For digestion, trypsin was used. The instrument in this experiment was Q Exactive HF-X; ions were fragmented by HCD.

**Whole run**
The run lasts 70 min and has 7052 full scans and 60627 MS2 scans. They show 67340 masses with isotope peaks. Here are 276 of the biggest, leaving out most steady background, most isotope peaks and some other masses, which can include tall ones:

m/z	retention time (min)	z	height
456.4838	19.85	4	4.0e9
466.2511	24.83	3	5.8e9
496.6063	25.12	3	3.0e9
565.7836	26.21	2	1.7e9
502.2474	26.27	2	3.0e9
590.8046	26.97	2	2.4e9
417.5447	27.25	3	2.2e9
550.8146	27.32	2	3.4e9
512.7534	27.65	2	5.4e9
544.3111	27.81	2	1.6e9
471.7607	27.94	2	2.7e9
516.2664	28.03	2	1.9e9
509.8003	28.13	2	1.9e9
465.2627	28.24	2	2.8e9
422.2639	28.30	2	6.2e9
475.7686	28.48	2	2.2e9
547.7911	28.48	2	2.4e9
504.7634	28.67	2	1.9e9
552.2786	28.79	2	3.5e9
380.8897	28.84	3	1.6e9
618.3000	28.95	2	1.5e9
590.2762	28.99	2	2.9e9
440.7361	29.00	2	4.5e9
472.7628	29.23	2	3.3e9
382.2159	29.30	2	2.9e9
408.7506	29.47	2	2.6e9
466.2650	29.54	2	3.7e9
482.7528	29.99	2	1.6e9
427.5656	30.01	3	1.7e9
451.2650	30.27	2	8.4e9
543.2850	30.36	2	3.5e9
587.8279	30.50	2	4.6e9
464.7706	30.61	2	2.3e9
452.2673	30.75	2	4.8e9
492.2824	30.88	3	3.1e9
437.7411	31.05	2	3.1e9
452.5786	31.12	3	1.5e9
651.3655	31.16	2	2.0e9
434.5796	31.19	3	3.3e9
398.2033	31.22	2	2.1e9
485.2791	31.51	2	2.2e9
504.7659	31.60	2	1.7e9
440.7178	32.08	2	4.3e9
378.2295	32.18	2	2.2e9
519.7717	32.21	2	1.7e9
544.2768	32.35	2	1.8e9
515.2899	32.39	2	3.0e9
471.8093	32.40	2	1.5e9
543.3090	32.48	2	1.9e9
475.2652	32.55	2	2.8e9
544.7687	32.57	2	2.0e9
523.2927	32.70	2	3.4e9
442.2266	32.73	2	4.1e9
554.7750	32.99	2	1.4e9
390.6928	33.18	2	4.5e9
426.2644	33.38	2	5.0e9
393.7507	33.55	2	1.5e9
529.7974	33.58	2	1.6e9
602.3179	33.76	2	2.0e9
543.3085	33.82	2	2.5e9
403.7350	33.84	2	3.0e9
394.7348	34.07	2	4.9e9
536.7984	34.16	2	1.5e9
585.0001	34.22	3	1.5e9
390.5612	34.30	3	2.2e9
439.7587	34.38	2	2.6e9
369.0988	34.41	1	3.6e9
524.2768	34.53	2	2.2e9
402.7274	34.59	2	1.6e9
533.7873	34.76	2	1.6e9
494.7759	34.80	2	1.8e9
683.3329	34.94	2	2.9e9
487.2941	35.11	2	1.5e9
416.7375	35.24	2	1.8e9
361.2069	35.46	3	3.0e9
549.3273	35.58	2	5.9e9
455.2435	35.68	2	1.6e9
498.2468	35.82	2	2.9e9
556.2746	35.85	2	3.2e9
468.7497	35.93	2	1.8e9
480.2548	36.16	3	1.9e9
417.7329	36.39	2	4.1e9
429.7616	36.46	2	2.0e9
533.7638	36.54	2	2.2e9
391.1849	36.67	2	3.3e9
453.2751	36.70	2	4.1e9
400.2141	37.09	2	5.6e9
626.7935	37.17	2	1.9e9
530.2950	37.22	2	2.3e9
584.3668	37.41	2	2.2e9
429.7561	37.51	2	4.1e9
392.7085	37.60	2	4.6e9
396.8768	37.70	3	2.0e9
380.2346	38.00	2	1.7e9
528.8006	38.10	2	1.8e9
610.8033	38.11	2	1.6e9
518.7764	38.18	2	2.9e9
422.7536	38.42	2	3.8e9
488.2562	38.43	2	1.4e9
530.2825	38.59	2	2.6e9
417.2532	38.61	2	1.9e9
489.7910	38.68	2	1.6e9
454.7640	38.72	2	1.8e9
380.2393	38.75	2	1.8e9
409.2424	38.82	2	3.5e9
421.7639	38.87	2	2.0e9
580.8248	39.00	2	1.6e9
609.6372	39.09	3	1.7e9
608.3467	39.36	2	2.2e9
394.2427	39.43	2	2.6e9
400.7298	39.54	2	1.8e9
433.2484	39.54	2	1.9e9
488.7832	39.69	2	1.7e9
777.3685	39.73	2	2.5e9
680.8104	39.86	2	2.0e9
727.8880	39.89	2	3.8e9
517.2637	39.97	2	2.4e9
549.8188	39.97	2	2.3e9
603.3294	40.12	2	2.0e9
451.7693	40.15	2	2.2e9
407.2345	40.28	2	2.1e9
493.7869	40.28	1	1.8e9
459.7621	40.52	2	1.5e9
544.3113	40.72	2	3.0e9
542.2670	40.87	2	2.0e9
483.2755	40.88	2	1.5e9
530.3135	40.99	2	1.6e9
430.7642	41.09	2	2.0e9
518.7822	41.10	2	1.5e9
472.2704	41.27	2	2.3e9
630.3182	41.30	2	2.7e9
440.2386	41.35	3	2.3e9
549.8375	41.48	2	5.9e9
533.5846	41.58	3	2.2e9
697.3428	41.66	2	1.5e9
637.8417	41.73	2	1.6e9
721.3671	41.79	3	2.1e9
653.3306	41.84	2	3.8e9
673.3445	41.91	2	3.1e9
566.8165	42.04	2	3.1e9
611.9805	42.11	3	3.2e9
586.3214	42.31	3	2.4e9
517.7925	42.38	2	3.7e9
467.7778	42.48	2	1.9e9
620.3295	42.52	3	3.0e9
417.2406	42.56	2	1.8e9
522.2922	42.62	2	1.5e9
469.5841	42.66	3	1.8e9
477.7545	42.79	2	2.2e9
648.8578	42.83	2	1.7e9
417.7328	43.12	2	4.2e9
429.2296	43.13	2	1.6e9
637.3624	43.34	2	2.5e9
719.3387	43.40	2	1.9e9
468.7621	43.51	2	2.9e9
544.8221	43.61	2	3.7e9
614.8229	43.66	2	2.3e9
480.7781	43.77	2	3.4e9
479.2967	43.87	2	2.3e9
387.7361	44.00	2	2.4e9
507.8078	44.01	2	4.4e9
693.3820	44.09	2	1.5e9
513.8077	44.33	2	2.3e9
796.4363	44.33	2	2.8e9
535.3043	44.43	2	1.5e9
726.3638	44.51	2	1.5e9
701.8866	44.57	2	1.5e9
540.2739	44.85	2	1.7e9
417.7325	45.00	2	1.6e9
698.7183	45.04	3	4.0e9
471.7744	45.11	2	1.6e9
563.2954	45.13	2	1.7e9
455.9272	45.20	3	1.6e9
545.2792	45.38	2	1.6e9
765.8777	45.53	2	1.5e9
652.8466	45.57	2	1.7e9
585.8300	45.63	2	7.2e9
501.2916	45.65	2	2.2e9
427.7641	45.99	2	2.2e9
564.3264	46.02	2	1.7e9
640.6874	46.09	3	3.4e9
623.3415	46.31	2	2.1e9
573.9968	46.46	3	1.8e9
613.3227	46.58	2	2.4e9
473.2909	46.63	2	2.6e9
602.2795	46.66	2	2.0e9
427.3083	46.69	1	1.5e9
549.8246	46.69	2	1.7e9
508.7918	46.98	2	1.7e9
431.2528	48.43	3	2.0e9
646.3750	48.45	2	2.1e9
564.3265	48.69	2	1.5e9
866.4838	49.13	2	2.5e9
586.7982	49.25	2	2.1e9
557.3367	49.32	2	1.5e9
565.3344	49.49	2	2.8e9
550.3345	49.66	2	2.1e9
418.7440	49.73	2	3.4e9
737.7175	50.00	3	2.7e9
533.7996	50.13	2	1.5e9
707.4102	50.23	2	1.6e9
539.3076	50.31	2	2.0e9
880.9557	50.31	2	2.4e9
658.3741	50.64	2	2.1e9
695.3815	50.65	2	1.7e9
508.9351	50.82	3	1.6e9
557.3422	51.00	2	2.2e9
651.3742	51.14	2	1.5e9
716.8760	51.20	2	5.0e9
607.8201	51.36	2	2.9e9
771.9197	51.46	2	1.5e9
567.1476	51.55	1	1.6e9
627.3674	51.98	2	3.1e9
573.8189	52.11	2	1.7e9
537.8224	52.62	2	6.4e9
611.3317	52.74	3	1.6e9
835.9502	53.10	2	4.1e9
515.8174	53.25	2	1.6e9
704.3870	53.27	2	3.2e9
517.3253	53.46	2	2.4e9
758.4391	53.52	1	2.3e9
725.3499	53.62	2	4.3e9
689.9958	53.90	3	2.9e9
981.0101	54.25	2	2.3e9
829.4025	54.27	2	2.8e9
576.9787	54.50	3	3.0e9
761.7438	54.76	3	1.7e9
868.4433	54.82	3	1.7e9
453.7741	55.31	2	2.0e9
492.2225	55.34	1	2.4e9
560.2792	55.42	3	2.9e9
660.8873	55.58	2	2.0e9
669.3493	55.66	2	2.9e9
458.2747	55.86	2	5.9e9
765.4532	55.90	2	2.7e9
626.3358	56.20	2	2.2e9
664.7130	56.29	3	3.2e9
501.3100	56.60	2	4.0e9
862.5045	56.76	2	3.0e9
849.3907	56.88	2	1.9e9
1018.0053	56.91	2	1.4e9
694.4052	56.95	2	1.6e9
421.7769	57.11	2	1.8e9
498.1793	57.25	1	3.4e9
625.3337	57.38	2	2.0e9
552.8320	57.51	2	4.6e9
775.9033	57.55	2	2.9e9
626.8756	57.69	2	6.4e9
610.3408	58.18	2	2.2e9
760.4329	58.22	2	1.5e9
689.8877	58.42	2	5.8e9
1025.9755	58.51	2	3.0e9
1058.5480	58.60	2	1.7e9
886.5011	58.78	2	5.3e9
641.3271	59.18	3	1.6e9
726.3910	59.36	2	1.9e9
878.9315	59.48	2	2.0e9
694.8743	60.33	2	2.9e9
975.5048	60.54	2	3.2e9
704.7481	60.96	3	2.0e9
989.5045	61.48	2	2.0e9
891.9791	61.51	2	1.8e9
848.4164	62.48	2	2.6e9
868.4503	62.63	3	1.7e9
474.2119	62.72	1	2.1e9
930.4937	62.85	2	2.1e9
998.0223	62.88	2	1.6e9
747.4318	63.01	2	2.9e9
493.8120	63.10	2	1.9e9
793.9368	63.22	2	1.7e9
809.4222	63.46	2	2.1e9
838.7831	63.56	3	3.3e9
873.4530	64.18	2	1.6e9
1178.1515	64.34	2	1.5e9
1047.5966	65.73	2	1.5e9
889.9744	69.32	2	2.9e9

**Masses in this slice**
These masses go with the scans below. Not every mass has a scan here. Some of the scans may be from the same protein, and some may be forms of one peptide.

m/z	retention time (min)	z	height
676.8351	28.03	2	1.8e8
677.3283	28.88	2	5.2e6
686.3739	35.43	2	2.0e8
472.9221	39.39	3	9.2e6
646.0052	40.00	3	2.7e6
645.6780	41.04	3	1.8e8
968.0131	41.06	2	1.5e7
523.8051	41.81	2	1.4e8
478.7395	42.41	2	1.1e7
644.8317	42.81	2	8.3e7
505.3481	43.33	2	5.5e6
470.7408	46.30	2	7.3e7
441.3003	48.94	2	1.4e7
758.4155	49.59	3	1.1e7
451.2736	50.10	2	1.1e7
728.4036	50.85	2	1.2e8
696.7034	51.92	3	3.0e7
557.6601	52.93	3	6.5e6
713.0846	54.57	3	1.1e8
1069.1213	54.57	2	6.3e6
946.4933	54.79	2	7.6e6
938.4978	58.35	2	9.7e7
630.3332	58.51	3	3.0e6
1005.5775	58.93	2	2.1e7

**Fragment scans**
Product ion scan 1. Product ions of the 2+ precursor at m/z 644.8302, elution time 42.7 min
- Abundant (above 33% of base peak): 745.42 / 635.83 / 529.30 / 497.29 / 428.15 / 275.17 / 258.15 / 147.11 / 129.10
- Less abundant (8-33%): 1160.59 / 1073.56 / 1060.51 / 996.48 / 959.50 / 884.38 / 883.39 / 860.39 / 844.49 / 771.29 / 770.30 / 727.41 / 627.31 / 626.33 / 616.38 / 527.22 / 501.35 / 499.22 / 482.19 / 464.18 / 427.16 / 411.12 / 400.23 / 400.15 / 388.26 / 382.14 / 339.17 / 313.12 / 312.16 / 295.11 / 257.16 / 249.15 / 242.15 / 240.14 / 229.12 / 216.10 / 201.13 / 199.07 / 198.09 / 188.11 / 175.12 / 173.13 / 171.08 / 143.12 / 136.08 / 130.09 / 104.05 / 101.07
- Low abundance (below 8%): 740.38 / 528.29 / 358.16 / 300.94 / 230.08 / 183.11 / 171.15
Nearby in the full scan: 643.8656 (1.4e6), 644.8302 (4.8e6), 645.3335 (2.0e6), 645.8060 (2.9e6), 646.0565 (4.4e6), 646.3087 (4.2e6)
Marked peaks: a1 (101.07), y1-H2O (129.10), y1-NH3 (130.09), y1 (147.11), a2 (188.11), b2-H2O (198.09), b2-NH3 (199.07), int. VE-CO (201.13), b2 (216.10), int. VE (229.12), int. ND (230.08), int. IQ (242.15), y2-H2O (257.16), y2-NH3 (258.15), y2 (275.17), b3-NH3 (313.12), int. EDL (358.16), y3 (388.26), b4-H2O (427.16), b4-NH3 (428.15), y4 (501.35), b5-NH3 (527.22), y5 (616.38), parent-H2O^2 (635.83), y6-H2O (727.41), y6 (745.42), b7-H2O (770.30), b7-NH3 (771.29), y7 (844.49), b8-H2O (883.39), b8-NH3 (884.38), b9-H2O (996.48), y9 (1073.56), y10 (1160.59)
Proposed sequence: QSNDVEDLIQK [99%]
Protein: D-ribose ABC transporter substrate-binding protein (KII88_04190, A0AB35FZ68)

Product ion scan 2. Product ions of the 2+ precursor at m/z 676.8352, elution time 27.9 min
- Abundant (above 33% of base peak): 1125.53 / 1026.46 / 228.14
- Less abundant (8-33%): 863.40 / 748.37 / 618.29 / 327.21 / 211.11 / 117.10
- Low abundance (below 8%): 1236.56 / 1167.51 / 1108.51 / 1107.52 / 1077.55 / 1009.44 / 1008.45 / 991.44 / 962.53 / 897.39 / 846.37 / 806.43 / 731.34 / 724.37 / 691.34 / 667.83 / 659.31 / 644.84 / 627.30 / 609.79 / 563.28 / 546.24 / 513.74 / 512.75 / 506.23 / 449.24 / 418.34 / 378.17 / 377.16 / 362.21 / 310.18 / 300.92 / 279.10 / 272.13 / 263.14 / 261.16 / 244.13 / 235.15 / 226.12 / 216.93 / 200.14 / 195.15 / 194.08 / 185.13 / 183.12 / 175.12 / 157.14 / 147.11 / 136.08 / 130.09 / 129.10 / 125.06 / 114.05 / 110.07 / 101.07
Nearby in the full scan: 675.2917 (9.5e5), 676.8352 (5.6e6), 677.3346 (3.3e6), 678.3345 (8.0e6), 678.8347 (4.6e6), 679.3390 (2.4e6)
Marked peaks: imm. Q (101.07), y1-H2O (129.10), y1-NH3 (130.09), imm. Y (136.08), y1 (147.11), a2 (200.14), b2-NH3 (211.11), b2 (228.14), int. VY-CO (235.15), y2-NH3 (244.13), y2 (261.16), int. VY (263.14), int. YD (279.10), b3-NH3 (310.18), b3 (327.21), y3 (362.21), int. VYD (378.17), y4 (449.24), int. QVYD (506.23), y5 (563.28), y11-H2O^2 (618.29), y11^2 (627.30), parent-H2O^2 (667.83), y6 (691.34), y7-NH3 (731.34), y7 (748.37), y8-NH3 (846.37), y8 (863.40), y9-H2O (1008.45), y9-NH3 (1009.44), y9 (1026.46), y10-H2O (1107.52), y10-NH3 (1108.51), y10 (1125.53), y11-NH3 (1236.56)
Proposed sequence: VQVYDGQNSTNK [99%]
Protein: D-ribose ABC transporter substrate-binding protein (KII88_04190, A0AB35FZ68)

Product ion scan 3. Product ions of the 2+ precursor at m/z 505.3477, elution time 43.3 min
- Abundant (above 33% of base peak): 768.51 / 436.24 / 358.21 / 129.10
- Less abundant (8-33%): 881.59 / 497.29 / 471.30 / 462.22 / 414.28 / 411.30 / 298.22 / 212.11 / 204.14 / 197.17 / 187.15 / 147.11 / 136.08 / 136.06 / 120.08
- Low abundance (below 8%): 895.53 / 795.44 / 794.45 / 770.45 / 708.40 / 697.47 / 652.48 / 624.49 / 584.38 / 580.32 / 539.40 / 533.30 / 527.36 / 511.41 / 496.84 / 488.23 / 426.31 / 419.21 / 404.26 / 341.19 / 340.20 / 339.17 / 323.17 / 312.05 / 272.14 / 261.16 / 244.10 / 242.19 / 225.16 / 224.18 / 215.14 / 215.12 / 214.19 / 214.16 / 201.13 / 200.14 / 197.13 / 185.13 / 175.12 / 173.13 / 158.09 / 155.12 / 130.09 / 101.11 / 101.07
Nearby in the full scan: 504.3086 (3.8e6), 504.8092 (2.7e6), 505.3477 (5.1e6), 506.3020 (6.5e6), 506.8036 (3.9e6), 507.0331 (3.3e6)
Marked peaks: a1 (101.11), y1-H2O (129.10), y1-NH3 (130.09), y1 (147.11), a2 (214.19), b2-H2O (224.18), b2-NH3 (225.16), b2 (242.19), y2 (261.16), int. IAL (298.22), y3-H2O (340.20), y3-NH3 (341.19), y3 (358.21), int. IALI (411.30), b4 (426.31), y4 (471.30), parent-NH3^2 (496.84), a5 (511.41), b5 (539.40), y5 (584.38), a6 (624.49), b6 (652.48), y6 (697.47), y7 (768.51), y8 (881.59)
Proposed sequence: KIALILPNK [99%]
Protein: LacI family DNA-binding transcriptional regulator (KII88_04170, A0AB35FYU2)

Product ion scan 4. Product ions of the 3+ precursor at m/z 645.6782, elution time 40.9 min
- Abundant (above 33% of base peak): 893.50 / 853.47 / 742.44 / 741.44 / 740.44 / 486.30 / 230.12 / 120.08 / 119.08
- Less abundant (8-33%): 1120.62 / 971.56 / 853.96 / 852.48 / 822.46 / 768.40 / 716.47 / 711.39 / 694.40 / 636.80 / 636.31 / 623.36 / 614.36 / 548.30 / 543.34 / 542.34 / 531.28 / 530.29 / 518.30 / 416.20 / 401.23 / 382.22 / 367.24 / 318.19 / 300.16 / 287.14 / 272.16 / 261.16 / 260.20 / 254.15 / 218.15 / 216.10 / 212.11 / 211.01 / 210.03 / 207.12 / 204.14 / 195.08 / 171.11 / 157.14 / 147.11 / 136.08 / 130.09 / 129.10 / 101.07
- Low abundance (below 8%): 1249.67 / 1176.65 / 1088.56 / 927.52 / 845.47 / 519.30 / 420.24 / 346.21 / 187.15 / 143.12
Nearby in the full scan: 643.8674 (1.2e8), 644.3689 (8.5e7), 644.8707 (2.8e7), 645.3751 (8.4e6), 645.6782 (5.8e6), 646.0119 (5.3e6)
Marked peaks: imm. Q (101.07), y1-H2O (129.10), y1-NH3 (130.09), y1 (147.11), b2-H2O (212.11), b2 (230.12), y2 (260.20), b3 (287.14), y4 (486.30), y5 (623.36), y6 (694.40), y14^2 (768.40), y7 (822.46), y8 (893.50), y10 (1120.62), y11 (1249.67)
Proposed sequence: TQGLNTAENIAQAHPEIK [99%]
Protein: D-ribose ABC transporter substrate-binding protein (KII88_04190, A0AB35FZ68)

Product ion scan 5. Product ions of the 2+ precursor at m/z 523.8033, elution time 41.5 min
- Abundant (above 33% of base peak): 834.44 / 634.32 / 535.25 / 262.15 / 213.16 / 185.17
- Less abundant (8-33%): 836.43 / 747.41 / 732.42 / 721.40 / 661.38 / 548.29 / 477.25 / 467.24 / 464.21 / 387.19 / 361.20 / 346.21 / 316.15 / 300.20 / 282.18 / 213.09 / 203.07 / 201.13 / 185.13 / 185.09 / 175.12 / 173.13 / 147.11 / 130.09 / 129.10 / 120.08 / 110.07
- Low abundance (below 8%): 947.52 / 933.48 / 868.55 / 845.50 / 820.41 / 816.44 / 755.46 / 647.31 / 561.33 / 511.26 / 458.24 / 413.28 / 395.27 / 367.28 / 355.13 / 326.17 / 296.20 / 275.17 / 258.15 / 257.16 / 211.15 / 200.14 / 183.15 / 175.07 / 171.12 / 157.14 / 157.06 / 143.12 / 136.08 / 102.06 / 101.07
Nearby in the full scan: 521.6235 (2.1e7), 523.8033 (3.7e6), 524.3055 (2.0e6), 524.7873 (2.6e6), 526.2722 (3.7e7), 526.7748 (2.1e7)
Marked peaks: int. VA-CO (143.12), int. VA (171.12), int. LS-CO (173.13), y1 (175.12), a2 (185.17), int. LS (201.13), b2 (213.16), int. VAS (258.15), y2 (262.15), b3-H2O (282.18), b3 (300.20), b4-H2O (395.27), b4 (413.28), y4 (464.21), y5 (535.25), y6 (634.32), y7 (747.41), y8-H2O (816.44), y8 (834.44), y9 (947.52)
Proposed sequence: VLSLVASDSR [99%]
Protein: D-ribose ABC transporter substrate-binding protein (KII88_04190, A0AB35FZ68)
Likely co-fragmented peptide: SDLAIAMAQK, 2+, precursor 524.28. Ions: y1 (147.11), b2 (203.07), y2 (275.17), b3 (316.15), y3 (346.21), b4 (387.19), y4 (477.25), y5 (548.29), y6 (661.38), y7 (732.42)

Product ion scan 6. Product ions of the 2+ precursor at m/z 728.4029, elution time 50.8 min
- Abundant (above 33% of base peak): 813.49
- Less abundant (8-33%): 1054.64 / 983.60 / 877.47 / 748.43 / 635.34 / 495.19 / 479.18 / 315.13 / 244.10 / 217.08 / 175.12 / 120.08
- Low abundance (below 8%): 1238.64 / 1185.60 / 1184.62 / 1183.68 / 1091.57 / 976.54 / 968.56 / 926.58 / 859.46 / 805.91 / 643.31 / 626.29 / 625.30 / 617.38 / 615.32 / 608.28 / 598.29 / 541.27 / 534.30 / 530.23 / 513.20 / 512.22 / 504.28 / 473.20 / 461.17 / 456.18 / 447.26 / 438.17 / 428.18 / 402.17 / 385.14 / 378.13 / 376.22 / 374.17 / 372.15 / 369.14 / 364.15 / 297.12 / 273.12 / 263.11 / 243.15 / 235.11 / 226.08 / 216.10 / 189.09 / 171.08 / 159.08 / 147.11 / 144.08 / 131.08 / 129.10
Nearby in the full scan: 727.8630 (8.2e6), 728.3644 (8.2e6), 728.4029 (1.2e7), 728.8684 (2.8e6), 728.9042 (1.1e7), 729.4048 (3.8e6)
Marked peaks: a2 (131.08), b2 (159.08), y1 (175.12), int. NE-CO (216.10), int. NE-H2O (226.08), int. NE (244.10), b3 (273.12), int. ANE-H2O (297.12), int. ANE (315.13), int. NEAG (372.15), a4 (374.17), b4-NH3 (385.14), b4 (402.17), b5-NH3 (456.18), b5 (473.20), y4 (504.28), b6-H2O (512.22), b6-NH3 (513.20), b6 (530.23), a7 (615.32), b7-H2O (625.30), b7-NH3 (626.29), b7 (643.31), y7 (813.49), y8 (926.58), y9 (983.60), y10 (1054.64), y11 (1183.68)
Proposed sequence: SANEAGIPVITIDR [99%]
Protein: D-ribose ABC transporter substrate-binding protein (KII88_04190, A0AB35FZ68)
Likely co-fragmented peptide: TDFDVELTSAGTAK, 2+, precursor 727.86. Ions: y1 (147.11), b2 (217.08), b3 (364.15), y4 (376.22), y5 (447.26), b4 (479.18), y6 (534.30), y7 (635.34), y8 (748.43), y9 (877.47), y10 (976.54), y11 (1091.57), y12 (1238.64)

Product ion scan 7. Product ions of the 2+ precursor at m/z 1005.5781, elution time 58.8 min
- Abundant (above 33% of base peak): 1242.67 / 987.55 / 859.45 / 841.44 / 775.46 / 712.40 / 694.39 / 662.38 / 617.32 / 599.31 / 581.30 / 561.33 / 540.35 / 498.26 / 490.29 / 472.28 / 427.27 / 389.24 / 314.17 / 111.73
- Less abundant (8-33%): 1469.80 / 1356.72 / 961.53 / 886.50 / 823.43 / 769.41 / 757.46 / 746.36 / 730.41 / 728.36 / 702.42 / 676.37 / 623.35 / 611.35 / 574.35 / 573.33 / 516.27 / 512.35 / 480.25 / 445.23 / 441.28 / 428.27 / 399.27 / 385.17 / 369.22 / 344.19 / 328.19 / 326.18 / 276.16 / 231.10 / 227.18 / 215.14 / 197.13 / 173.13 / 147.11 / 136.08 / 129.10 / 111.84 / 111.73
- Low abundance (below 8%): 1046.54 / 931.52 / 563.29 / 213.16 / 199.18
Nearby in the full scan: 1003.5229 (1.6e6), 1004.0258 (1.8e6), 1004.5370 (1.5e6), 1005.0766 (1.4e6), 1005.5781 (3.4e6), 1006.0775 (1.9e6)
Marked peaks: y1-H2O (129.10), y1 (147.11), b3 (314.17), y4 (472.28), a5 (512.35), b5 (540.35), y5 (573.33), y7 (757.46), y9 (931.52), y10 (1046.54), y12 (1242.67), y13 (1356.72), y14 (1469.80)
Proposed sequence: VDVLIINPVDSSAITPEVK at M+1 [99%]
Protein: D-ribose ABC transporter substrate-binding protein (KII88_04190, A0AB35FZ68)

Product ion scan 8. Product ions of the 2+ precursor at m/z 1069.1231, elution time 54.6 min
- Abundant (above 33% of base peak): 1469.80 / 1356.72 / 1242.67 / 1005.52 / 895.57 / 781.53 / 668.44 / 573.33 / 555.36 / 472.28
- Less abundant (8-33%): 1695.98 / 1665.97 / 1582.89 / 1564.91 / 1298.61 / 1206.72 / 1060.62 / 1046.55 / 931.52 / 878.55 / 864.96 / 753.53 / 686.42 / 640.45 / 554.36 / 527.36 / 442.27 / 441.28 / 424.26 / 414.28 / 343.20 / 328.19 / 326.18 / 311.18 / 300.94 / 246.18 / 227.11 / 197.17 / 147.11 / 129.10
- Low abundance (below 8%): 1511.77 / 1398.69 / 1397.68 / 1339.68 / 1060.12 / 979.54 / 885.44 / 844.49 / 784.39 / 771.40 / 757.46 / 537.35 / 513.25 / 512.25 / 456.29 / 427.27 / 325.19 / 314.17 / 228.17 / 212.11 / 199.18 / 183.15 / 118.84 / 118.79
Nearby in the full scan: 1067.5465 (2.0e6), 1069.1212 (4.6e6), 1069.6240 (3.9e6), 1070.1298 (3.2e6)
Marked peaks: y1-H2O (129.10), y1 (147.11), int. NP (212.11), int. PE (227.11), b2 (228.17), y2 (246.18), int. NPV (311.18), int. VDV (314.17), b3-H2O (325.19), b3-NH3 (326.18), int. DVL (328.19), b3 (343.20), a4 (414.28), b4-H2O (424.26), int. DVLI (441.28), b4 (442.27), y4 (472.28), a5 (527.36), b5-H2O (537.35), b5 (555.36), y5 (573.33), a6 (640.45), b6 (668.44), y6 (686.42), a7 (753.53), b7 (781.53), y8 (844.49), b8-NH3 (878.55), b8 (895.57), y9 (931.52), y10 (1046.55), parent-H2O^2 (1060.12), parent-NH3^2 (1060.62), b11 (1206.72), y12 (1242.67), y13-NH3 (1339.68), y13 (1356.72), y14 (1469.80), b15 (1564.91), y15 (1582.89), b16 (1665.97), y16 (1695.98)
Proposed sequence: KVDVLIINPVDSSAITPEVK [99%]
Protein: D-ribose ABC transporter substrate-binding protein (KII88_04190, A0AB35FZ68)

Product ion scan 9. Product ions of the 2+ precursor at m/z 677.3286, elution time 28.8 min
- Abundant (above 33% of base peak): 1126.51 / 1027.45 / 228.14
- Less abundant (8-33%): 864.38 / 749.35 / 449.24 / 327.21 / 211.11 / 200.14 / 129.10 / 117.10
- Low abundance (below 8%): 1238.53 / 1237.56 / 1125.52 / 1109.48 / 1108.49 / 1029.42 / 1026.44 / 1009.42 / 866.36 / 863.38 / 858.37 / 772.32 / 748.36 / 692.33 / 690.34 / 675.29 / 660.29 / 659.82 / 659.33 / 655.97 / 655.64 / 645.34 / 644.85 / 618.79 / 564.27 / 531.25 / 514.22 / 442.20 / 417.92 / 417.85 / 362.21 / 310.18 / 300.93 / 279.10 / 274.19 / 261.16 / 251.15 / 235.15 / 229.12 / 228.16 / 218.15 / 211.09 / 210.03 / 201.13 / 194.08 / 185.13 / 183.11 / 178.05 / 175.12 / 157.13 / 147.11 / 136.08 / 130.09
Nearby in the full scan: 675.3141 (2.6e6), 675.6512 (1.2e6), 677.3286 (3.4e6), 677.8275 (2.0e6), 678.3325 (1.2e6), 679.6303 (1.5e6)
Relative to scan 2, the neutral mass is about 0.99 Da heavier. Shared peaks include that scan's b2, b3, y1, y2, y3 and y4. Moved by the same mass: scan 2's y5 to 564.27, y6 to 692.33, y7 to 749.35, y8 to 864.38, y9 to 1027.45.
Marked peaks: y1-H2O (129.10), y1-NH3 (130.09), imm. Y (136.08), y1 (147.11), a2 (200.14), b2-NH3 (211.11), b2 (228.14), y2 (261.16), int. YD (279.10), b3-NH3 (310.18), b3 (327.21), y3 (362.21), y4 (449.24), y5 (564.27), y11-H2O^2 (618.79), y6 (692.33), y7 (749.35), y8 (864.38), y9 (1027.45), y10-NH3 (1109.48), y10 (1126.51), y11-NH3 (1237.56)
Proposed sequence: VQVYDGQN(+0.98)STNK [99%]
Protein: D-ribose ABC transporter substrate-binding protein (KII88_04190, A0AB35FZ68)

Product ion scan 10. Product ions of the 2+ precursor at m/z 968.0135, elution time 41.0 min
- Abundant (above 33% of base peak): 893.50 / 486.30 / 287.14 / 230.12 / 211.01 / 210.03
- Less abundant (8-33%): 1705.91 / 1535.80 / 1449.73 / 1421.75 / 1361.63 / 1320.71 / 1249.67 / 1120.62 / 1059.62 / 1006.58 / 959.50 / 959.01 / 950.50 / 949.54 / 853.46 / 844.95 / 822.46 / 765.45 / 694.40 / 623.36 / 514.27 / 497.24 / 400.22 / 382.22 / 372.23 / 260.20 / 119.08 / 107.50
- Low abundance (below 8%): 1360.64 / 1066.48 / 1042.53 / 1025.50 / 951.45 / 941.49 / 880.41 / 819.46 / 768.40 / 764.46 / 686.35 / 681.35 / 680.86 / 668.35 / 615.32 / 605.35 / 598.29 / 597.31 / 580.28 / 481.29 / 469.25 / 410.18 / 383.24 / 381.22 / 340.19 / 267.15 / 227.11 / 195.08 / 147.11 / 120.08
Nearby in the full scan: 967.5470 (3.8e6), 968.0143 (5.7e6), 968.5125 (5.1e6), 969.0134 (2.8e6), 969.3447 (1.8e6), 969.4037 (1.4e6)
The same neutral mass as scan 4, at another charge and at about the same time. Recurring here: that scan's y4, y5, y6, y7, y8, y10, y11 and y14^2.
Marked peaks: y1 (147.11), int. PE (227.11), b2 (230.12), y2 (260.20), b3 (287.14), int. PEI (340.19), a4 (372.23), b4 (400.22), y4 (486.30), b5-NH3 (497.24), b5 (514.27), b6-H2O (597.31), b6-NH3 (598.29), y5-H2O (605.35), b6 (615.32), y5 (623.36), b7-H2O (668.35), b7 (686.35), y6 (694.40), y14^2 (768.40), y7 (822.46), y16-NH3^2 (844.95), y16^2 (853.46), y8 (893.50), parent-H2O^2 (959.01), parent-NH3^2 (959.50), y9 (1006.58), b10-NH3 (1025.50), b10 (1042.53), y10 (1120.62), y11 (1249.67), y12 (1320.71), y13 (1421.75), b14 (1449.73), y14 (1535.80), y16 (1705.91)
Proposed sequence: TQGLNTAENIAQAHPEIK [99%]
Protein: D-ribose ABC transporter substrate-binding protein (KII88_04190, A0AB35FZ68)

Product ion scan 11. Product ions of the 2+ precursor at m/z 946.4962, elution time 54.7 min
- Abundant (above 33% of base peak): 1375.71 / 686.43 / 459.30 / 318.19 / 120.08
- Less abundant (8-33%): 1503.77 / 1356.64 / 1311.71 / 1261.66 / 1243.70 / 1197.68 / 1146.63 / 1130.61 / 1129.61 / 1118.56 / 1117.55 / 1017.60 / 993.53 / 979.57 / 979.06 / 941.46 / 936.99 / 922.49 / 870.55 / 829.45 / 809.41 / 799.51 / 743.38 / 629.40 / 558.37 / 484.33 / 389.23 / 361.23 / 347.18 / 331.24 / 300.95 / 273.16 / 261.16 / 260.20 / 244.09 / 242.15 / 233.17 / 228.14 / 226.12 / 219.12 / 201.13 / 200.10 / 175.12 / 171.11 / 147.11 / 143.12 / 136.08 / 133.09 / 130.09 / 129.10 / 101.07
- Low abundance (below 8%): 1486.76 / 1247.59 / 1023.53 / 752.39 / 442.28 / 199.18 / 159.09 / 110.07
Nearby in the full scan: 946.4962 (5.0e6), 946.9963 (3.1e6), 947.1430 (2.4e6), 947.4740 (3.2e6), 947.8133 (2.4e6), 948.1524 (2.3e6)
Marked peaks: imm. Q (101.07), imm. F (120.08), y1-H2O (129.10), y1-NH3 (130.09), a2 (143.12), y1 (147.11), b2 (171.11), int. AQ (200.10), int. FA (219.12), int. VQ (228.14), int. LF-CO (233.17), int. ALG (242.15), y2 (260.20), int. LF (261.16), b3 (318.19), y3 (331.24), int. FAQ (347.18), a4 (361.23), b4 (389.23), y4-NH3 (442.28), y4 (459.30), y5 (558.37), y6 (629.40), y7 (686.43), y14-H2O^2 (743.38), y14^2 (752.39), y8 (799.51), y9 (870.55), y10 (1017.60), y11-NH3 (1129.61), y11-NH3 isotope (1130.61), y11 (1146.63), y12 (1261.66), y13-CH4SO (1311.71), y13 (1375.71), y14 (1503.77)
Proposed sequence: GLFAQNDEM(+15.99)ALGAVQALK [99%]
Protein: D-ribose ABC transporter substrate-binding protein (KII88_04190, A0AB35FZ68)

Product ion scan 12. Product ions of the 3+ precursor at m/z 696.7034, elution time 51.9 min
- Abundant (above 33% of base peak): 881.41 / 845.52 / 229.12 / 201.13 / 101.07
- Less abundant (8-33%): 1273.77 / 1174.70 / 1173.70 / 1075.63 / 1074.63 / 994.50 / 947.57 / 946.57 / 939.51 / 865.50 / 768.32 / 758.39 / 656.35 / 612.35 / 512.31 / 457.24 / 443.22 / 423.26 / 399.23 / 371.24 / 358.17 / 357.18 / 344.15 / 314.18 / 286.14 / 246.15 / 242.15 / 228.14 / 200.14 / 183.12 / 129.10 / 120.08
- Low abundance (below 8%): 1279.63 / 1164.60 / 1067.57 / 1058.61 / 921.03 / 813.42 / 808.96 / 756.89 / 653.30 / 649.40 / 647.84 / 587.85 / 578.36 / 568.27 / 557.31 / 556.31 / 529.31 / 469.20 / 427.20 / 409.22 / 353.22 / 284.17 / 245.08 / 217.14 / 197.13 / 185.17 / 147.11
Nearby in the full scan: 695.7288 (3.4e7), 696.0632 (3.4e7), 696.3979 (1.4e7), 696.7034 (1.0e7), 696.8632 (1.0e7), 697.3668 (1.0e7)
Marked peaks: a1 (101.07), imm. F (120.08), y1-H2O (129.10), y1 (147.11), a2 (200.14), b2 (228.14), y2 (284.17), b5-H2O (557.31), y5 (612.35), y11-NH3^2 (647.84), y11^2 (656.35), y13^2 (756.89), b7-H2O (758.39), y8 (939.51), y9 (1067.57)
Proposed sequence: QVFSISNPFQNNVTVQHK at M+1 [99%]
Protein: D-ribose ABC transporter substrate-binding protein (KII88_04190, A0AB35FZ68)

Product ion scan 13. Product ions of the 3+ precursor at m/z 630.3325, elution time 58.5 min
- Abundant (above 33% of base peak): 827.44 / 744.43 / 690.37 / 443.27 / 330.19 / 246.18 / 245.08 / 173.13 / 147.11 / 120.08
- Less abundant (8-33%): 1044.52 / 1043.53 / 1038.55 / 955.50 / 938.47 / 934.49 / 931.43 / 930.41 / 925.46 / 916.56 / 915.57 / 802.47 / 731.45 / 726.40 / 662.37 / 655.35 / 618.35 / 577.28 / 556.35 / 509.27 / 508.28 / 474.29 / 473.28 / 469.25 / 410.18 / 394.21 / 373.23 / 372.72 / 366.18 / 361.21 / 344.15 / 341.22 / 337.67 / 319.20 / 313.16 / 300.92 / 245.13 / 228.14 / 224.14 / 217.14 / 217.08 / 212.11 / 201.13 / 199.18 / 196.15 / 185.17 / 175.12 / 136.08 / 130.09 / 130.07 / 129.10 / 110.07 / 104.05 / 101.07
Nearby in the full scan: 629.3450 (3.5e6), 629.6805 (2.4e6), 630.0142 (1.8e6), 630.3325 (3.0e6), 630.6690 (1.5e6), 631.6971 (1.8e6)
Marked peaks: imm. Q (101.07), imm. H (110.07), imm. F (120.08), y1-H2O (129.10), y1-NH3 (130.09), y1 (147.11), a2 (201.13), y2 (246.18), y3 (361.21), b3 (366.18), b7^2 (394.21), int. FFD (410.18), y8-H2O^2 (469.25), y4 (508.28), b5 (577.28), y5 (655.35), a6 (662.37), b6 (690.37), y6 (726.40), y7 (827.44), b8 (934.49), y8-NH3 (938.47), y8 (955.50)
Proposed sequence: LDHPNLPFQTAFFDVK [99%]
Protein: LacI family DNA-binding transcriptional regulator (KII88_04170, A0AB35FYU2)

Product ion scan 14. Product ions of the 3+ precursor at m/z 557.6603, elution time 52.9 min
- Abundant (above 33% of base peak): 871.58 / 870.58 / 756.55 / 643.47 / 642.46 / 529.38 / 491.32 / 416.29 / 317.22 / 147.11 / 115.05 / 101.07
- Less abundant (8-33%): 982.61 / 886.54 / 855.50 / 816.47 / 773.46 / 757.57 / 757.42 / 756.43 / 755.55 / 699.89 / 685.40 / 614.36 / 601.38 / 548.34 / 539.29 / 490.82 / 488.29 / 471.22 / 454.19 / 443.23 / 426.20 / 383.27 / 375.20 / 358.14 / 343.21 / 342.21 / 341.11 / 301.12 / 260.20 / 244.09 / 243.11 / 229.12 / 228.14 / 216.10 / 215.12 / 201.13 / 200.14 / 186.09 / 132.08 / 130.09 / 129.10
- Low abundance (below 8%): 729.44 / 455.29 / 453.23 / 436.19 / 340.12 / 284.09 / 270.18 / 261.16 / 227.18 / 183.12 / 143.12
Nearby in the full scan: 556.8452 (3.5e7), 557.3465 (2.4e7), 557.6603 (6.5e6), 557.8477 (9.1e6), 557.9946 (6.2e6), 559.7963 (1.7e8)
Marked peaks: imm. Q (101.07), y1-H2O (129.10), y1-NH3 (130.09), y1 (147.11), b2-NH3 (183.12), b2 (200.14), y2 (261.16), b7^2 (343.21), y3 (375.20), y4 (488.29), y5 (601.38), b6 (614.36), b7 (685.40), y6 (729.44), b8 (756.43), y7 (816.47), b9 (855.50)
Proposed sequence: KADVSIAAVSQILNNK [99%]
Protein: LacI family DNA-binding transcriptional regulator (KII88_04170, A0AB35FYU2)
Likely co-fragmented peptide: GGQDLILVGIK, 2+, precursor 556.84. Ions: b2 (115.05), b3 (243.11), y2 (260.20), y3 (317.22), b4 (358.14), y4 (416.29), b5 (471.22), y5 (529.38), y6 (642.46), y7 (755.55), y8 (870.58)

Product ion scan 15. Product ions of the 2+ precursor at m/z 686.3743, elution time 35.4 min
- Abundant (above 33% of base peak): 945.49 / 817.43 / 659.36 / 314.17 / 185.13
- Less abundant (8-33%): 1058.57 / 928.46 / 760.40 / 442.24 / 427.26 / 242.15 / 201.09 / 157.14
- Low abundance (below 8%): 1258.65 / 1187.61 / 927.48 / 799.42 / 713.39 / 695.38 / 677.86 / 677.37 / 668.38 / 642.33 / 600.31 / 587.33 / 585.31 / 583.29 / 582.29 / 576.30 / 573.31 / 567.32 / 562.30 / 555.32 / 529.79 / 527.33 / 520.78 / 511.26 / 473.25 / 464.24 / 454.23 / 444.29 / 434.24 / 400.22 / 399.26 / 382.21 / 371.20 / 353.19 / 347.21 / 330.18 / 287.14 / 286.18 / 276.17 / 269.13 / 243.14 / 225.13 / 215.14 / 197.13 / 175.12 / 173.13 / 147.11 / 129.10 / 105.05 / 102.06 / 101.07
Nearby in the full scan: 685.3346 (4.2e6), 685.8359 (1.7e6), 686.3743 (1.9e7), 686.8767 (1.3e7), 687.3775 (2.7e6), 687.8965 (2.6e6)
Marked peaks: imm. Q (101.07), imm. E (102.06), a2 (157.14), y1 (175.12), b2 (185.13), int. AE (201.09), int. EL-CO (215.14), int. EL-H2O (225.13), int. LQ (242.15), int. EL (243.14), int. QGT-H2O (269.13), y2 (276.17), a3 (286.18), int. QGT (287.14), b3 (314.17), y7^2 (330.18), y3 (347.21), int. ELQ-H2O (353.19), int. ELQ (371.20), a4 (399.26), b4 (427.26), y4 (434.24), int. AELQ (442.24), y10-H2O^2 (464.24), y10^2 (473.25), y11-H2O^2 (520.78), y11^2 (529.79), b5 (555.32), y6 (562.30), y7-NH3 (642.33), y7 (659.36), parent-H2O^2 (677.37), parent-NH3^2 (677.86), b7-H2O (695.38), b7 (713.39), y8 (760.40), y9-H2O (799.42), y9 (817.43), y10-H2O (927.48), y10-NH3 (928.46), y10 (945.49), y11 (1058.57), y12 (1187.61), y13 (1258.65)
Proposed sequence: IAELQGTPGASATR [99%]
Protein: D-ribose ABC transporter substrate-binding protein (KII88_04190, A0AB35FZ68)

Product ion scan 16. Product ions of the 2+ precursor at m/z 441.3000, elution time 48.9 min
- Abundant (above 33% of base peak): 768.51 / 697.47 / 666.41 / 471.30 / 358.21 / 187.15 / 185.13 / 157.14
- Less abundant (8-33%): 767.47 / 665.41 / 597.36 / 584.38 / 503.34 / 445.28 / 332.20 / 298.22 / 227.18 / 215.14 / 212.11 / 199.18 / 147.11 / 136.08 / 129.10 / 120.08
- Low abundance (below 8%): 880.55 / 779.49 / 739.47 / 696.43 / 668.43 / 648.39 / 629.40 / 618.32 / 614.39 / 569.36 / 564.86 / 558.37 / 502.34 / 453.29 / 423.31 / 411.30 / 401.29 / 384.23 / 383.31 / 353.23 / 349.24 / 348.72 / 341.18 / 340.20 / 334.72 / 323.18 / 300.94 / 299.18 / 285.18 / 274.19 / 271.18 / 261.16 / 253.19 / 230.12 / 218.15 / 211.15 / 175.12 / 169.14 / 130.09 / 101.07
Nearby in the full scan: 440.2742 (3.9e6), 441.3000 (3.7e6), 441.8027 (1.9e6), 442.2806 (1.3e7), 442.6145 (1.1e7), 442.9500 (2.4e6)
Relative to scan 3, the neutral mass is about 128.10 Da lighter. The peaks in common include that scan's y1, y2, y3, y4, y5, y6 and y7. Moved by the same mass: scan 3's b4 to 298.22 (b3 here), b5 to 411.30 (b4 here).
Marked peaks: y1-H2O (129.10), y1-NH3 (130.09), y1 (147.11), a2 (157.14), b2 (185.13), int. LI-CO (199.18), int. LP (211.15), int. PN (212.11), int. LI (227.18), y2 (261.16), b3 (298.22), y3-H2O (340.20), y3-NH3 (341.18), y6^2 (349.24), y3 (358.21), a4 (383.31), b4 (411.30), y4-H2O (453.29), y4 (471.30), y5 (584.38), y6 (697.47), y7 (768.51)
Proposed sequence: IALILPNK [99%]
Protein: LacI family DNA-binding transcriptional regulator (KII88_04170, A0AB35FYU2)

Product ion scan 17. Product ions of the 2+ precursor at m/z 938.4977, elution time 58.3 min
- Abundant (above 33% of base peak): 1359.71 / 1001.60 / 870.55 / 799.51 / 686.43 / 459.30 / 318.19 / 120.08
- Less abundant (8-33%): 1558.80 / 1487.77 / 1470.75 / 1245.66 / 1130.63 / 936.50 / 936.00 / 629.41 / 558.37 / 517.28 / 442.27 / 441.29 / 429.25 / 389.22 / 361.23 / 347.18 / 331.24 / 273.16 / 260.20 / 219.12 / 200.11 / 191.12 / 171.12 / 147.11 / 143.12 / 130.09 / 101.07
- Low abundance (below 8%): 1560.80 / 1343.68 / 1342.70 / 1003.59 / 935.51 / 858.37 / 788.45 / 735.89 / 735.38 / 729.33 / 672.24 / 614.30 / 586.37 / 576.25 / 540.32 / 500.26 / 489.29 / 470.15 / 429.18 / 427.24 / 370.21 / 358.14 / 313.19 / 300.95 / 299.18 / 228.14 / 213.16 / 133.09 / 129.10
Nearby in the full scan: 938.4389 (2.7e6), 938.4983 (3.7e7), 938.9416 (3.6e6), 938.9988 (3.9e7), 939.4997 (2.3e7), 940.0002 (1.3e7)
Relative to scan 11, the neutral mass is about 16.00 Da lighter. Recurring here: scan 11's y2, y3, y4, y5, y6, y7, y8 and y9. Moved by the same mass: that scan's y10 to 1001.60, y11 to 1130.63, y12 to 1245.66, y13 to 1359.71, y14 to 1487.77.
Marked peaks: imm. Q (101.07), imm. F (120.08), y1-H2O (129.10), y1-NH3 (130.09), a2 (143.12), y1 (147.11), b2 (171.12), int. FA-CO (191.12), int. AQ (200.11), int. FA (219.12), int. VQ (228.14), y2 (260.20), int. AVQ (299.18), int. QAL (313.19), b3 (318.19), y3 (331.24), int. FAQ (347.18), int. QND (358.14), a4 (361.23), int. AVQA (370.21), b4 (389.22), int. AQND (429.18), y4-H2O (441.29), y4-NH3 (442.27), y4 (459.30), a5 (489.29), b5-NH3 (500.26), b5 (517.28), y5 (558.37), b6-NH3 (614.30), y6 (629.41), y7 (686.43), b7-NH3 (729.33), y14-H2O^2 (735.38), y8 (799.51), b8-NH3 (858.37), y9 (870.55), y10 (1001.60), y11 (1130.63), y12 (1245.66), y13 (1359.71), y14-NH3 (1470.75), y14 (1487.77), y15 (1558.80)
Proposed sequence: GLFAQNDEMALGAVQALK [99%]
Protein: D-ribose ABC transporter substrate-binding protein (KII88_04190, A0AB35FZ68)

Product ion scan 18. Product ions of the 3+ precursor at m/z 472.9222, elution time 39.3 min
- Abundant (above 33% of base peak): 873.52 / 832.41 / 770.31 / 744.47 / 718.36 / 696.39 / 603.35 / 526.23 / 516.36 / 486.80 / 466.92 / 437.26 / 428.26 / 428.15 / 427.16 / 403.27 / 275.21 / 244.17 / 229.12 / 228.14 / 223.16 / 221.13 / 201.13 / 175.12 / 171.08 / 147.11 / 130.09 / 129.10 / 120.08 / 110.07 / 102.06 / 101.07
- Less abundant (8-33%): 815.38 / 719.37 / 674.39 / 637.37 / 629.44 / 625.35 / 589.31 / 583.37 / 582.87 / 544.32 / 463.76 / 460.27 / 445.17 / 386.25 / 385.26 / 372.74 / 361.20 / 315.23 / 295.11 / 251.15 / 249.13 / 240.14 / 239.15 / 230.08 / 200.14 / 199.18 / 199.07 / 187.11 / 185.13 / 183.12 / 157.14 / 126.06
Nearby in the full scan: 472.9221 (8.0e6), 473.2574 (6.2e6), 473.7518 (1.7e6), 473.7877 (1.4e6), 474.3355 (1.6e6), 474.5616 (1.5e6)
Against scan 1, this peptide measures about 128.10 Da heavier. Shared peaks include scan 1's y1. Shifted by that mass: scan 1's y2 to 403.27 (y3 here), y3 to 516.36 (y4 here), y4 to 629.44 (y5 here), y5 to 744.47 (y6 here), y6 to 873.52 (y7 here).
Marked peaks: a1 (101.07), imm. E (102.06), y1-H2O (129.10), y1-NH3 (130.09), y1 (147.11), b2-NH3 (199.07), y2 (275.21), y5^2 (315.23), y6^2 (372.74), y3-H2O (385.26), y3-NH3 (386.25), y3 (403.27), b4-H2O (427.16), b4-NH3 (428.15), y7-H2O^2 (428.26), y7^2 (437.26), b4 (445.17), parent-H2O^3 (466.92), y8^2 (486.80), y4 (516.36), b5-H2O (526.23), y9^2 (544.32), y5 (629.44), y6 (744.47), b7-H2O (770.31), y7 (873.52)
Proposed sequence: QSNDVEDLIQKK [99%]
Protein: D-ribose ABC transporter substrate-binding protein (KII88_04190, A0AB35FZ68)

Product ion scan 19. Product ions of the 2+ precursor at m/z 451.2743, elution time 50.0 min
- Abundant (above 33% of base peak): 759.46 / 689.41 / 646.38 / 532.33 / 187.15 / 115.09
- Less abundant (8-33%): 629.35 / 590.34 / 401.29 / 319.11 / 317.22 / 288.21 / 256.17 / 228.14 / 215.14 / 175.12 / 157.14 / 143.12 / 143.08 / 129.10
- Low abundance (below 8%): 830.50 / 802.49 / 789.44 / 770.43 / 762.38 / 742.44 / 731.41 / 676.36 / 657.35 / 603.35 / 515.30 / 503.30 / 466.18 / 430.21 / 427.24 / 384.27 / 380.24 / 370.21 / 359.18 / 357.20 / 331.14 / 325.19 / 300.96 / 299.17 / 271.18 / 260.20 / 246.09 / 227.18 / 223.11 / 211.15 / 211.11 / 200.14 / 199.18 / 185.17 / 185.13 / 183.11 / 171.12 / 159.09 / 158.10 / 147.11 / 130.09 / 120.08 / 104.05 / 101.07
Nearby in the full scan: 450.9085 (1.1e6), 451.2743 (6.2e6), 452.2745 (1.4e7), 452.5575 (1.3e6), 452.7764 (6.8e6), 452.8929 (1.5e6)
Marked peaks: imm. M (104.05), a2 (115.09), b2 (143.08), int. AL-CO (157.14), y1 (175.12), int. AL (185.13), int. IL-CO (199.18), int. LN-CO (200.14), int. IL (227.18), int. LN (228.14), int. NM (246.09), b3 (256.17), y2-NH3 (271.18), y2 (288.21), int. ALN (299.17), int. LNM (359.18), b4 (370.21), y6^2 (380.24), y3-NH3 (384.27), y3 (401.29), y4-NH3 (515.30), y4 (532.33), y5-NH3 (629.35), y5 (646.38), y6-NH3 (742.44), y6 (759.46), y7 (830.50)
Proposed sequence: AALNMILR [99%]
Protein: LacI family DNA-binding transcriptional regulator (KII88_04170, A0AB35FYU2)

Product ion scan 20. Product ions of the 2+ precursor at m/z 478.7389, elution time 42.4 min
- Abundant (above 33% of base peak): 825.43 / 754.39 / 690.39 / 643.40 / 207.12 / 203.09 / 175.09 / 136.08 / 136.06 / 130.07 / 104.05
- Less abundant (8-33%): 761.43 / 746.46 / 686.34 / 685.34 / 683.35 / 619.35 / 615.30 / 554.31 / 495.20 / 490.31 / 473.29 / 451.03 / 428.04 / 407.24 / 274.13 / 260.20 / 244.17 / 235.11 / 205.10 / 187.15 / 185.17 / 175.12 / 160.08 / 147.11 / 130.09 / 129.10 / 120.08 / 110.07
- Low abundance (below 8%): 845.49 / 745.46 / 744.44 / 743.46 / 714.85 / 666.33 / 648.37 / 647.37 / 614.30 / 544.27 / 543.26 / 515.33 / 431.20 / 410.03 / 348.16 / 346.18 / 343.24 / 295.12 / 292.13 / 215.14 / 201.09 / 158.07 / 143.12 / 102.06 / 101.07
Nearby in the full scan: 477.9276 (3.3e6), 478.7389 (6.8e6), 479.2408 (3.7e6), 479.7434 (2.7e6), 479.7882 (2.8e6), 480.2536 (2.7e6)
Marked peaks: imm. E (102.06), imm. M (104.05), imm. F (120.08), y1-H2O (129.10), y1-NH3 (130.09), y1 (147.11), a2 (175.09), b2 (203.09), y2 (260.20), b3 (274.13), y3-CH4SO (343.24), int. AEF (348.16), y3 (407.24), y4-CH4SO (490.31), int. AEFM(+15.99) (495.20), y4 (554.31), y5-CH4SO (619.35), y5-NH3 (666.33), y5 (683.35), y6-CH4SO (690.39), y6 (754.39), y7-CH4SO (761.43), y7 (825.43)
Proposed sequence: MAAEFM(+15.99)IK [99%]
Protein: D-ribose ABC transporter substrate-binding protein (KII88_04190, A0AB35FZ68)
Likely co-fragmented peptide: RADEAAAVMGLTPK, 3+, precursor 477.26. Ions: y2 (244.17), y5 (515.33), b5 (543.26), b6 (614.30), b7 (685.34)

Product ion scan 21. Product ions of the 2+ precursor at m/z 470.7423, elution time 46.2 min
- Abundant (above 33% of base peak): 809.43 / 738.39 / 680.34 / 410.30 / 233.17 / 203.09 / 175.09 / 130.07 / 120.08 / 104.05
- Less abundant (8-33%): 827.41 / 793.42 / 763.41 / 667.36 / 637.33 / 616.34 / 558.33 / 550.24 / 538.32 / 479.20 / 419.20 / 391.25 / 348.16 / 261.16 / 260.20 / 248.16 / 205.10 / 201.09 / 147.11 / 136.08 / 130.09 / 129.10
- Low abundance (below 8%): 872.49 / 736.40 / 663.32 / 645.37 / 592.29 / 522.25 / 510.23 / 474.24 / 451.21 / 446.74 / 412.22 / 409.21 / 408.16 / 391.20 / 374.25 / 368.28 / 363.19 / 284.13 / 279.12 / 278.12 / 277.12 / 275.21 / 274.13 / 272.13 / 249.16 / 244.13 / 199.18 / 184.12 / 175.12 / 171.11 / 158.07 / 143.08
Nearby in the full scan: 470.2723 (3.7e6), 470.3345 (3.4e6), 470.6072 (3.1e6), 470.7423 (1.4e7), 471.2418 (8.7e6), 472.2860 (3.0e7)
Against scan 20, the neutral mass is about 15.99 Da lighter. The peaks in common include scan 20's b2, b3, y1 and y2. Moved by the same mass: that scan's y5 to 667.36, y6 to 738.39, y7 to 809.43.
Marked peaks: imm. M (104.05), imm. F (120.08), y1-H2O (129.10), y1-NH3 (130.09), int. AA (143.08), y1 (147.11), a2 (175.09), int. AE (201.09), b2 (203.09), y2 (260.20), int. AAE (272.13), b3 (274.13), int. EF (277.12), int. FM (279.12), int. AEF (348.16), int. EFM (408.16), int. AAEF (419.20), int. AEFM (479.20), a5 (522.25), b5 (550.24), y5 (667.36), y6 (738.39), y7 (809.43)
Proposed sequence: MAAEFMIK [99%]
Protein: D-ribose ABC transporter substrate-binding protein (KII88_04190, A0AB35FZ68)
Likely co-fragmented peptide: LFGLM(+15.99)DTK, 2+, precursor 470.75. Ions: y2 (248.16), b2 (261.16), y3 (363.19), y4 (510.23), y6 (680.34), y7 (827.41)

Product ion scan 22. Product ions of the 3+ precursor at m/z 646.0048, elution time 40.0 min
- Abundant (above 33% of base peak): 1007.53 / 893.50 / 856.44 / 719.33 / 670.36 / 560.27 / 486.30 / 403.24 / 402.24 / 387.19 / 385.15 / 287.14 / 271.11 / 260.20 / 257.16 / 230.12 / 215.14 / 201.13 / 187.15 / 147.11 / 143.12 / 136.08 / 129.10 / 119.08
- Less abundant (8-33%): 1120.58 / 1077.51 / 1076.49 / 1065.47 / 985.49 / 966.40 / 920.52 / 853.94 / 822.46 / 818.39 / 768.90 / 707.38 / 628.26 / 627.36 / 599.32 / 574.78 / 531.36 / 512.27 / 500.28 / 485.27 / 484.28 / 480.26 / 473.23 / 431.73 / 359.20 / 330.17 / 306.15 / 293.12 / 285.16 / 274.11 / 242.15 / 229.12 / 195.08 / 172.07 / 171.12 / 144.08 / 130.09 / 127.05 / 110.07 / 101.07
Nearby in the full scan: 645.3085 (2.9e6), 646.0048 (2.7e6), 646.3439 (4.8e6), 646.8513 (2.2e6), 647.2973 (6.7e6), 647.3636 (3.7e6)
Against scan 4, this peptide measures about 0.98 Da heavier. Recurring here: that scan's b2, b3, y1, y2, y4, y7 and y8. Moved by the same mass, divided by the ion's charge: that scan's y14^2 to 768.90.
Marked peaks: imm. Q (101.07), imm. H (110.07), y1-H2O (129.10), y1-NH3 (130.09), y1 (147.11), b2 (230.12), y2 (260.20), b3 (287.14), y4 (486.30), y14^2 (768.90), y7 (822.46), y16^2 (853.94), y8 (893.50)
Proposed sequence: TQGLN(+0.98)TAENIAQAHPEIK [55%]; alternatively TQGLNTAEN(+0.98)IAQAHPEIK [30%]
Protein: D-ribose ABC transporter substrate-binding protein (KII88_04190, A0AB35FZ68)

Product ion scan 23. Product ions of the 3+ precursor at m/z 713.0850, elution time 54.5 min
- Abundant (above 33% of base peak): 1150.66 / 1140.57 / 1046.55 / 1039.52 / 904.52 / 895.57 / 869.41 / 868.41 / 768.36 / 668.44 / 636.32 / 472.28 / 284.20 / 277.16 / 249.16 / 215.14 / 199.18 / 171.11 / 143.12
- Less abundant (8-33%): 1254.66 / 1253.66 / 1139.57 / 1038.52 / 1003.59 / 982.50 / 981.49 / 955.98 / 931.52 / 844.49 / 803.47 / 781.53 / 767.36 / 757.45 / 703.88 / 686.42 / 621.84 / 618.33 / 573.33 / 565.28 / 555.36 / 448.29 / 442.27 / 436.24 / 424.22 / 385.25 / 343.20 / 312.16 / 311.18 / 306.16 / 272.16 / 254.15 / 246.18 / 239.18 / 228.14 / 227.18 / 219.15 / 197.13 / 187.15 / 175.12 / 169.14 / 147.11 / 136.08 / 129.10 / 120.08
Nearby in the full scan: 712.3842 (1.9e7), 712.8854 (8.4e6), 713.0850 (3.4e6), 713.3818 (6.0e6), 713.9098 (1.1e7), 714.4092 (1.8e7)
Same neutral mass as scan 8, in a different charge state and at about the same time. Recurring here: that scan's y1, y2, y4, y5, y6, y8, y9 and y10.
Marked peaks: y1-H2O (129.10), y1 (147.11), y2 (246.18), int. SAI-H2O (254.15), int. SAI (272.16), int. NPV (311.18), int. PVD (312.16), b3 (343.20), b4 (442.27), b8^2 (448.29), y4 (472.28), b5 (555.36), y5 (573.33), y12^2 (621.84), b6 (668.44), y6 (686.42), y7 (757.45), b7 (781.53), y8 (844.49), b8 (895.57), y9 (931.52), y10 (1046.55)
Proposed sequence: KVDVLIINPVDSSAITPEVK [99%]
Protein: D-ribose ABC transporter substrate-binding protein (KII88_04190, A0AB35FZ68)
Likely co-fragmented peptide: VALTGLTMAENFR, 2+, precursor 711.88. Ions: b2 (171.11), y1 (175.12), b3 (284.20), b4 (385.25), y3 (436.24), y4 (565.28), y5 (636.32), y6 (767.36), y7 (868.41), y8 (981.49), y9 (1038.52), y10 (1139.57)

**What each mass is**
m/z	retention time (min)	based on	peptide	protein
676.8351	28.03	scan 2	VQVYDGQNSTNK	D-ribose ABC transporter substrate-binding protein (A0AB35FZ68)
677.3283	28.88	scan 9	VQVYDGQN(+0.98)STNK	D-ribose ABC transporter substrate-binding protein (A0AB35FZ68)
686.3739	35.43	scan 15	IAELQGTPGASATR	D-ribose ABC transporter substrate-binding protein (A0AB35FZ68)
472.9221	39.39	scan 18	QSNDVEDLIQKK	D-ribose ABC transporter substrate-binding protein (A0AB35FZ68)
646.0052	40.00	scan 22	TQGLN(+0.98)TAENIAQAHPEIK (site uncertain)	D-ribose ABC transporter substrate-binding protein (A0AB35FZ68)
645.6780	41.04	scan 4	TQGLNTAENIAQAHPEIK	D-ribose ABC transporter substrate-binding protein (A0AB35FZ68)
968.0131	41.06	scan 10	TQGLNTAENIAQAHPEIK	D-ribose ABC transporter substrate-binding protein (A0AB35FZ68)
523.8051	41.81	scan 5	VLSLVASDSR	D-ribose ABC transporter substrate-binding protein (A0AB35FZ68)
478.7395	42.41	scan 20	MAAEFM(+15.99)IK	D-ribose ABC transporter substrate-binding protein (A0AB35FZ68)
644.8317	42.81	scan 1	QSNDVEDLIQK	D-ribose ABC transporter substrate-binding protein (A0AB35FZ68)
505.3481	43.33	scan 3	KIALILPNK	LacI family DNA-binding transcriptional regulator (A0AB35FYU2)
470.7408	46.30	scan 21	MAAEFMIK	D-ribose ABC transporter substrate-binding protein (A0AB35FZ68)
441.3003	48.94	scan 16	IALILPNK	LacI family DNA-binding transcriptional regulator (A0AB35FYU2)
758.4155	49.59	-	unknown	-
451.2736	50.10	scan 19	AALNMILR	LacI family DNA-binding transcriptional regulator (A0AB35FYU2)
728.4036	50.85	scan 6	SANEAGIPVITIDR	D-ribose ABC transporter substrate-binding protein (A0AB35FZ68)
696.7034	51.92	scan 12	QVFSISNPFQNNVTVQHK at M+1	D-ribose ABC transporter substrate-binding protein (A0AB35FZ68)
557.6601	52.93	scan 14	KADVSIAAVSQILNNK	LacI family DNA-binding transcriptional regulator (A0AB35FYU2)
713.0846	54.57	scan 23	KVDVLIINPVDSSAITPEVK	D-ribose ABC transporter substrate-binding protein (A0AB35FZ68)
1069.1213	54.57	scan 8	KVDVLIINPVDSSAITPEVK	D-ribose ABC transporter substrate-binding protein (A0AB35FZ68)
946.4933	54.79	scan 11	GLFAQNDEM(+15.99)ALGAVQALK	D-ribose ABC transporter substrate-binding protein (A0AB35FZ68)
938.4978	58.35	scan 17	GLFAQNDEMALGAVQALK	D-ribose ABC transporter substrate-binding protein (A0AB35FZ68)
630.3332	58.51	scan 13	LDHPNLPFQTAFFDVK	LacI family DNA-binding transcriptional regulator (A0AB35FYU2)
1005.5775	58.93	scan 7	VDVLIINPVDSSAITPEVK at M+1	D-ribose ABC transporter substrate-binding protein (A0AB35FZ68)

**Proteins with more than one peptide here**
- Scans 1, 2, 4, 5, 6, 7, 8, 9, 10, 11, 12, 15, 17, 18, 20, 21, 22 and 23: 12 peptides of D-ribose ABC transporter substrate-binding protein (KII88_04190, A0AB35FZ68). These scans cover residues 27-44, 81-137, 144-153, 158-165, 173-186 and 213-248 of its 318 residues.
- Scans 3, 13, 14, 16 and 19: 5 peptides of LacI family DNA-binding transcriptional regulator (KII88_04170, A0AB35FYU2). These scans cover residues 12-27, 179-187, 295-302 and 304-319 of its 330 residues.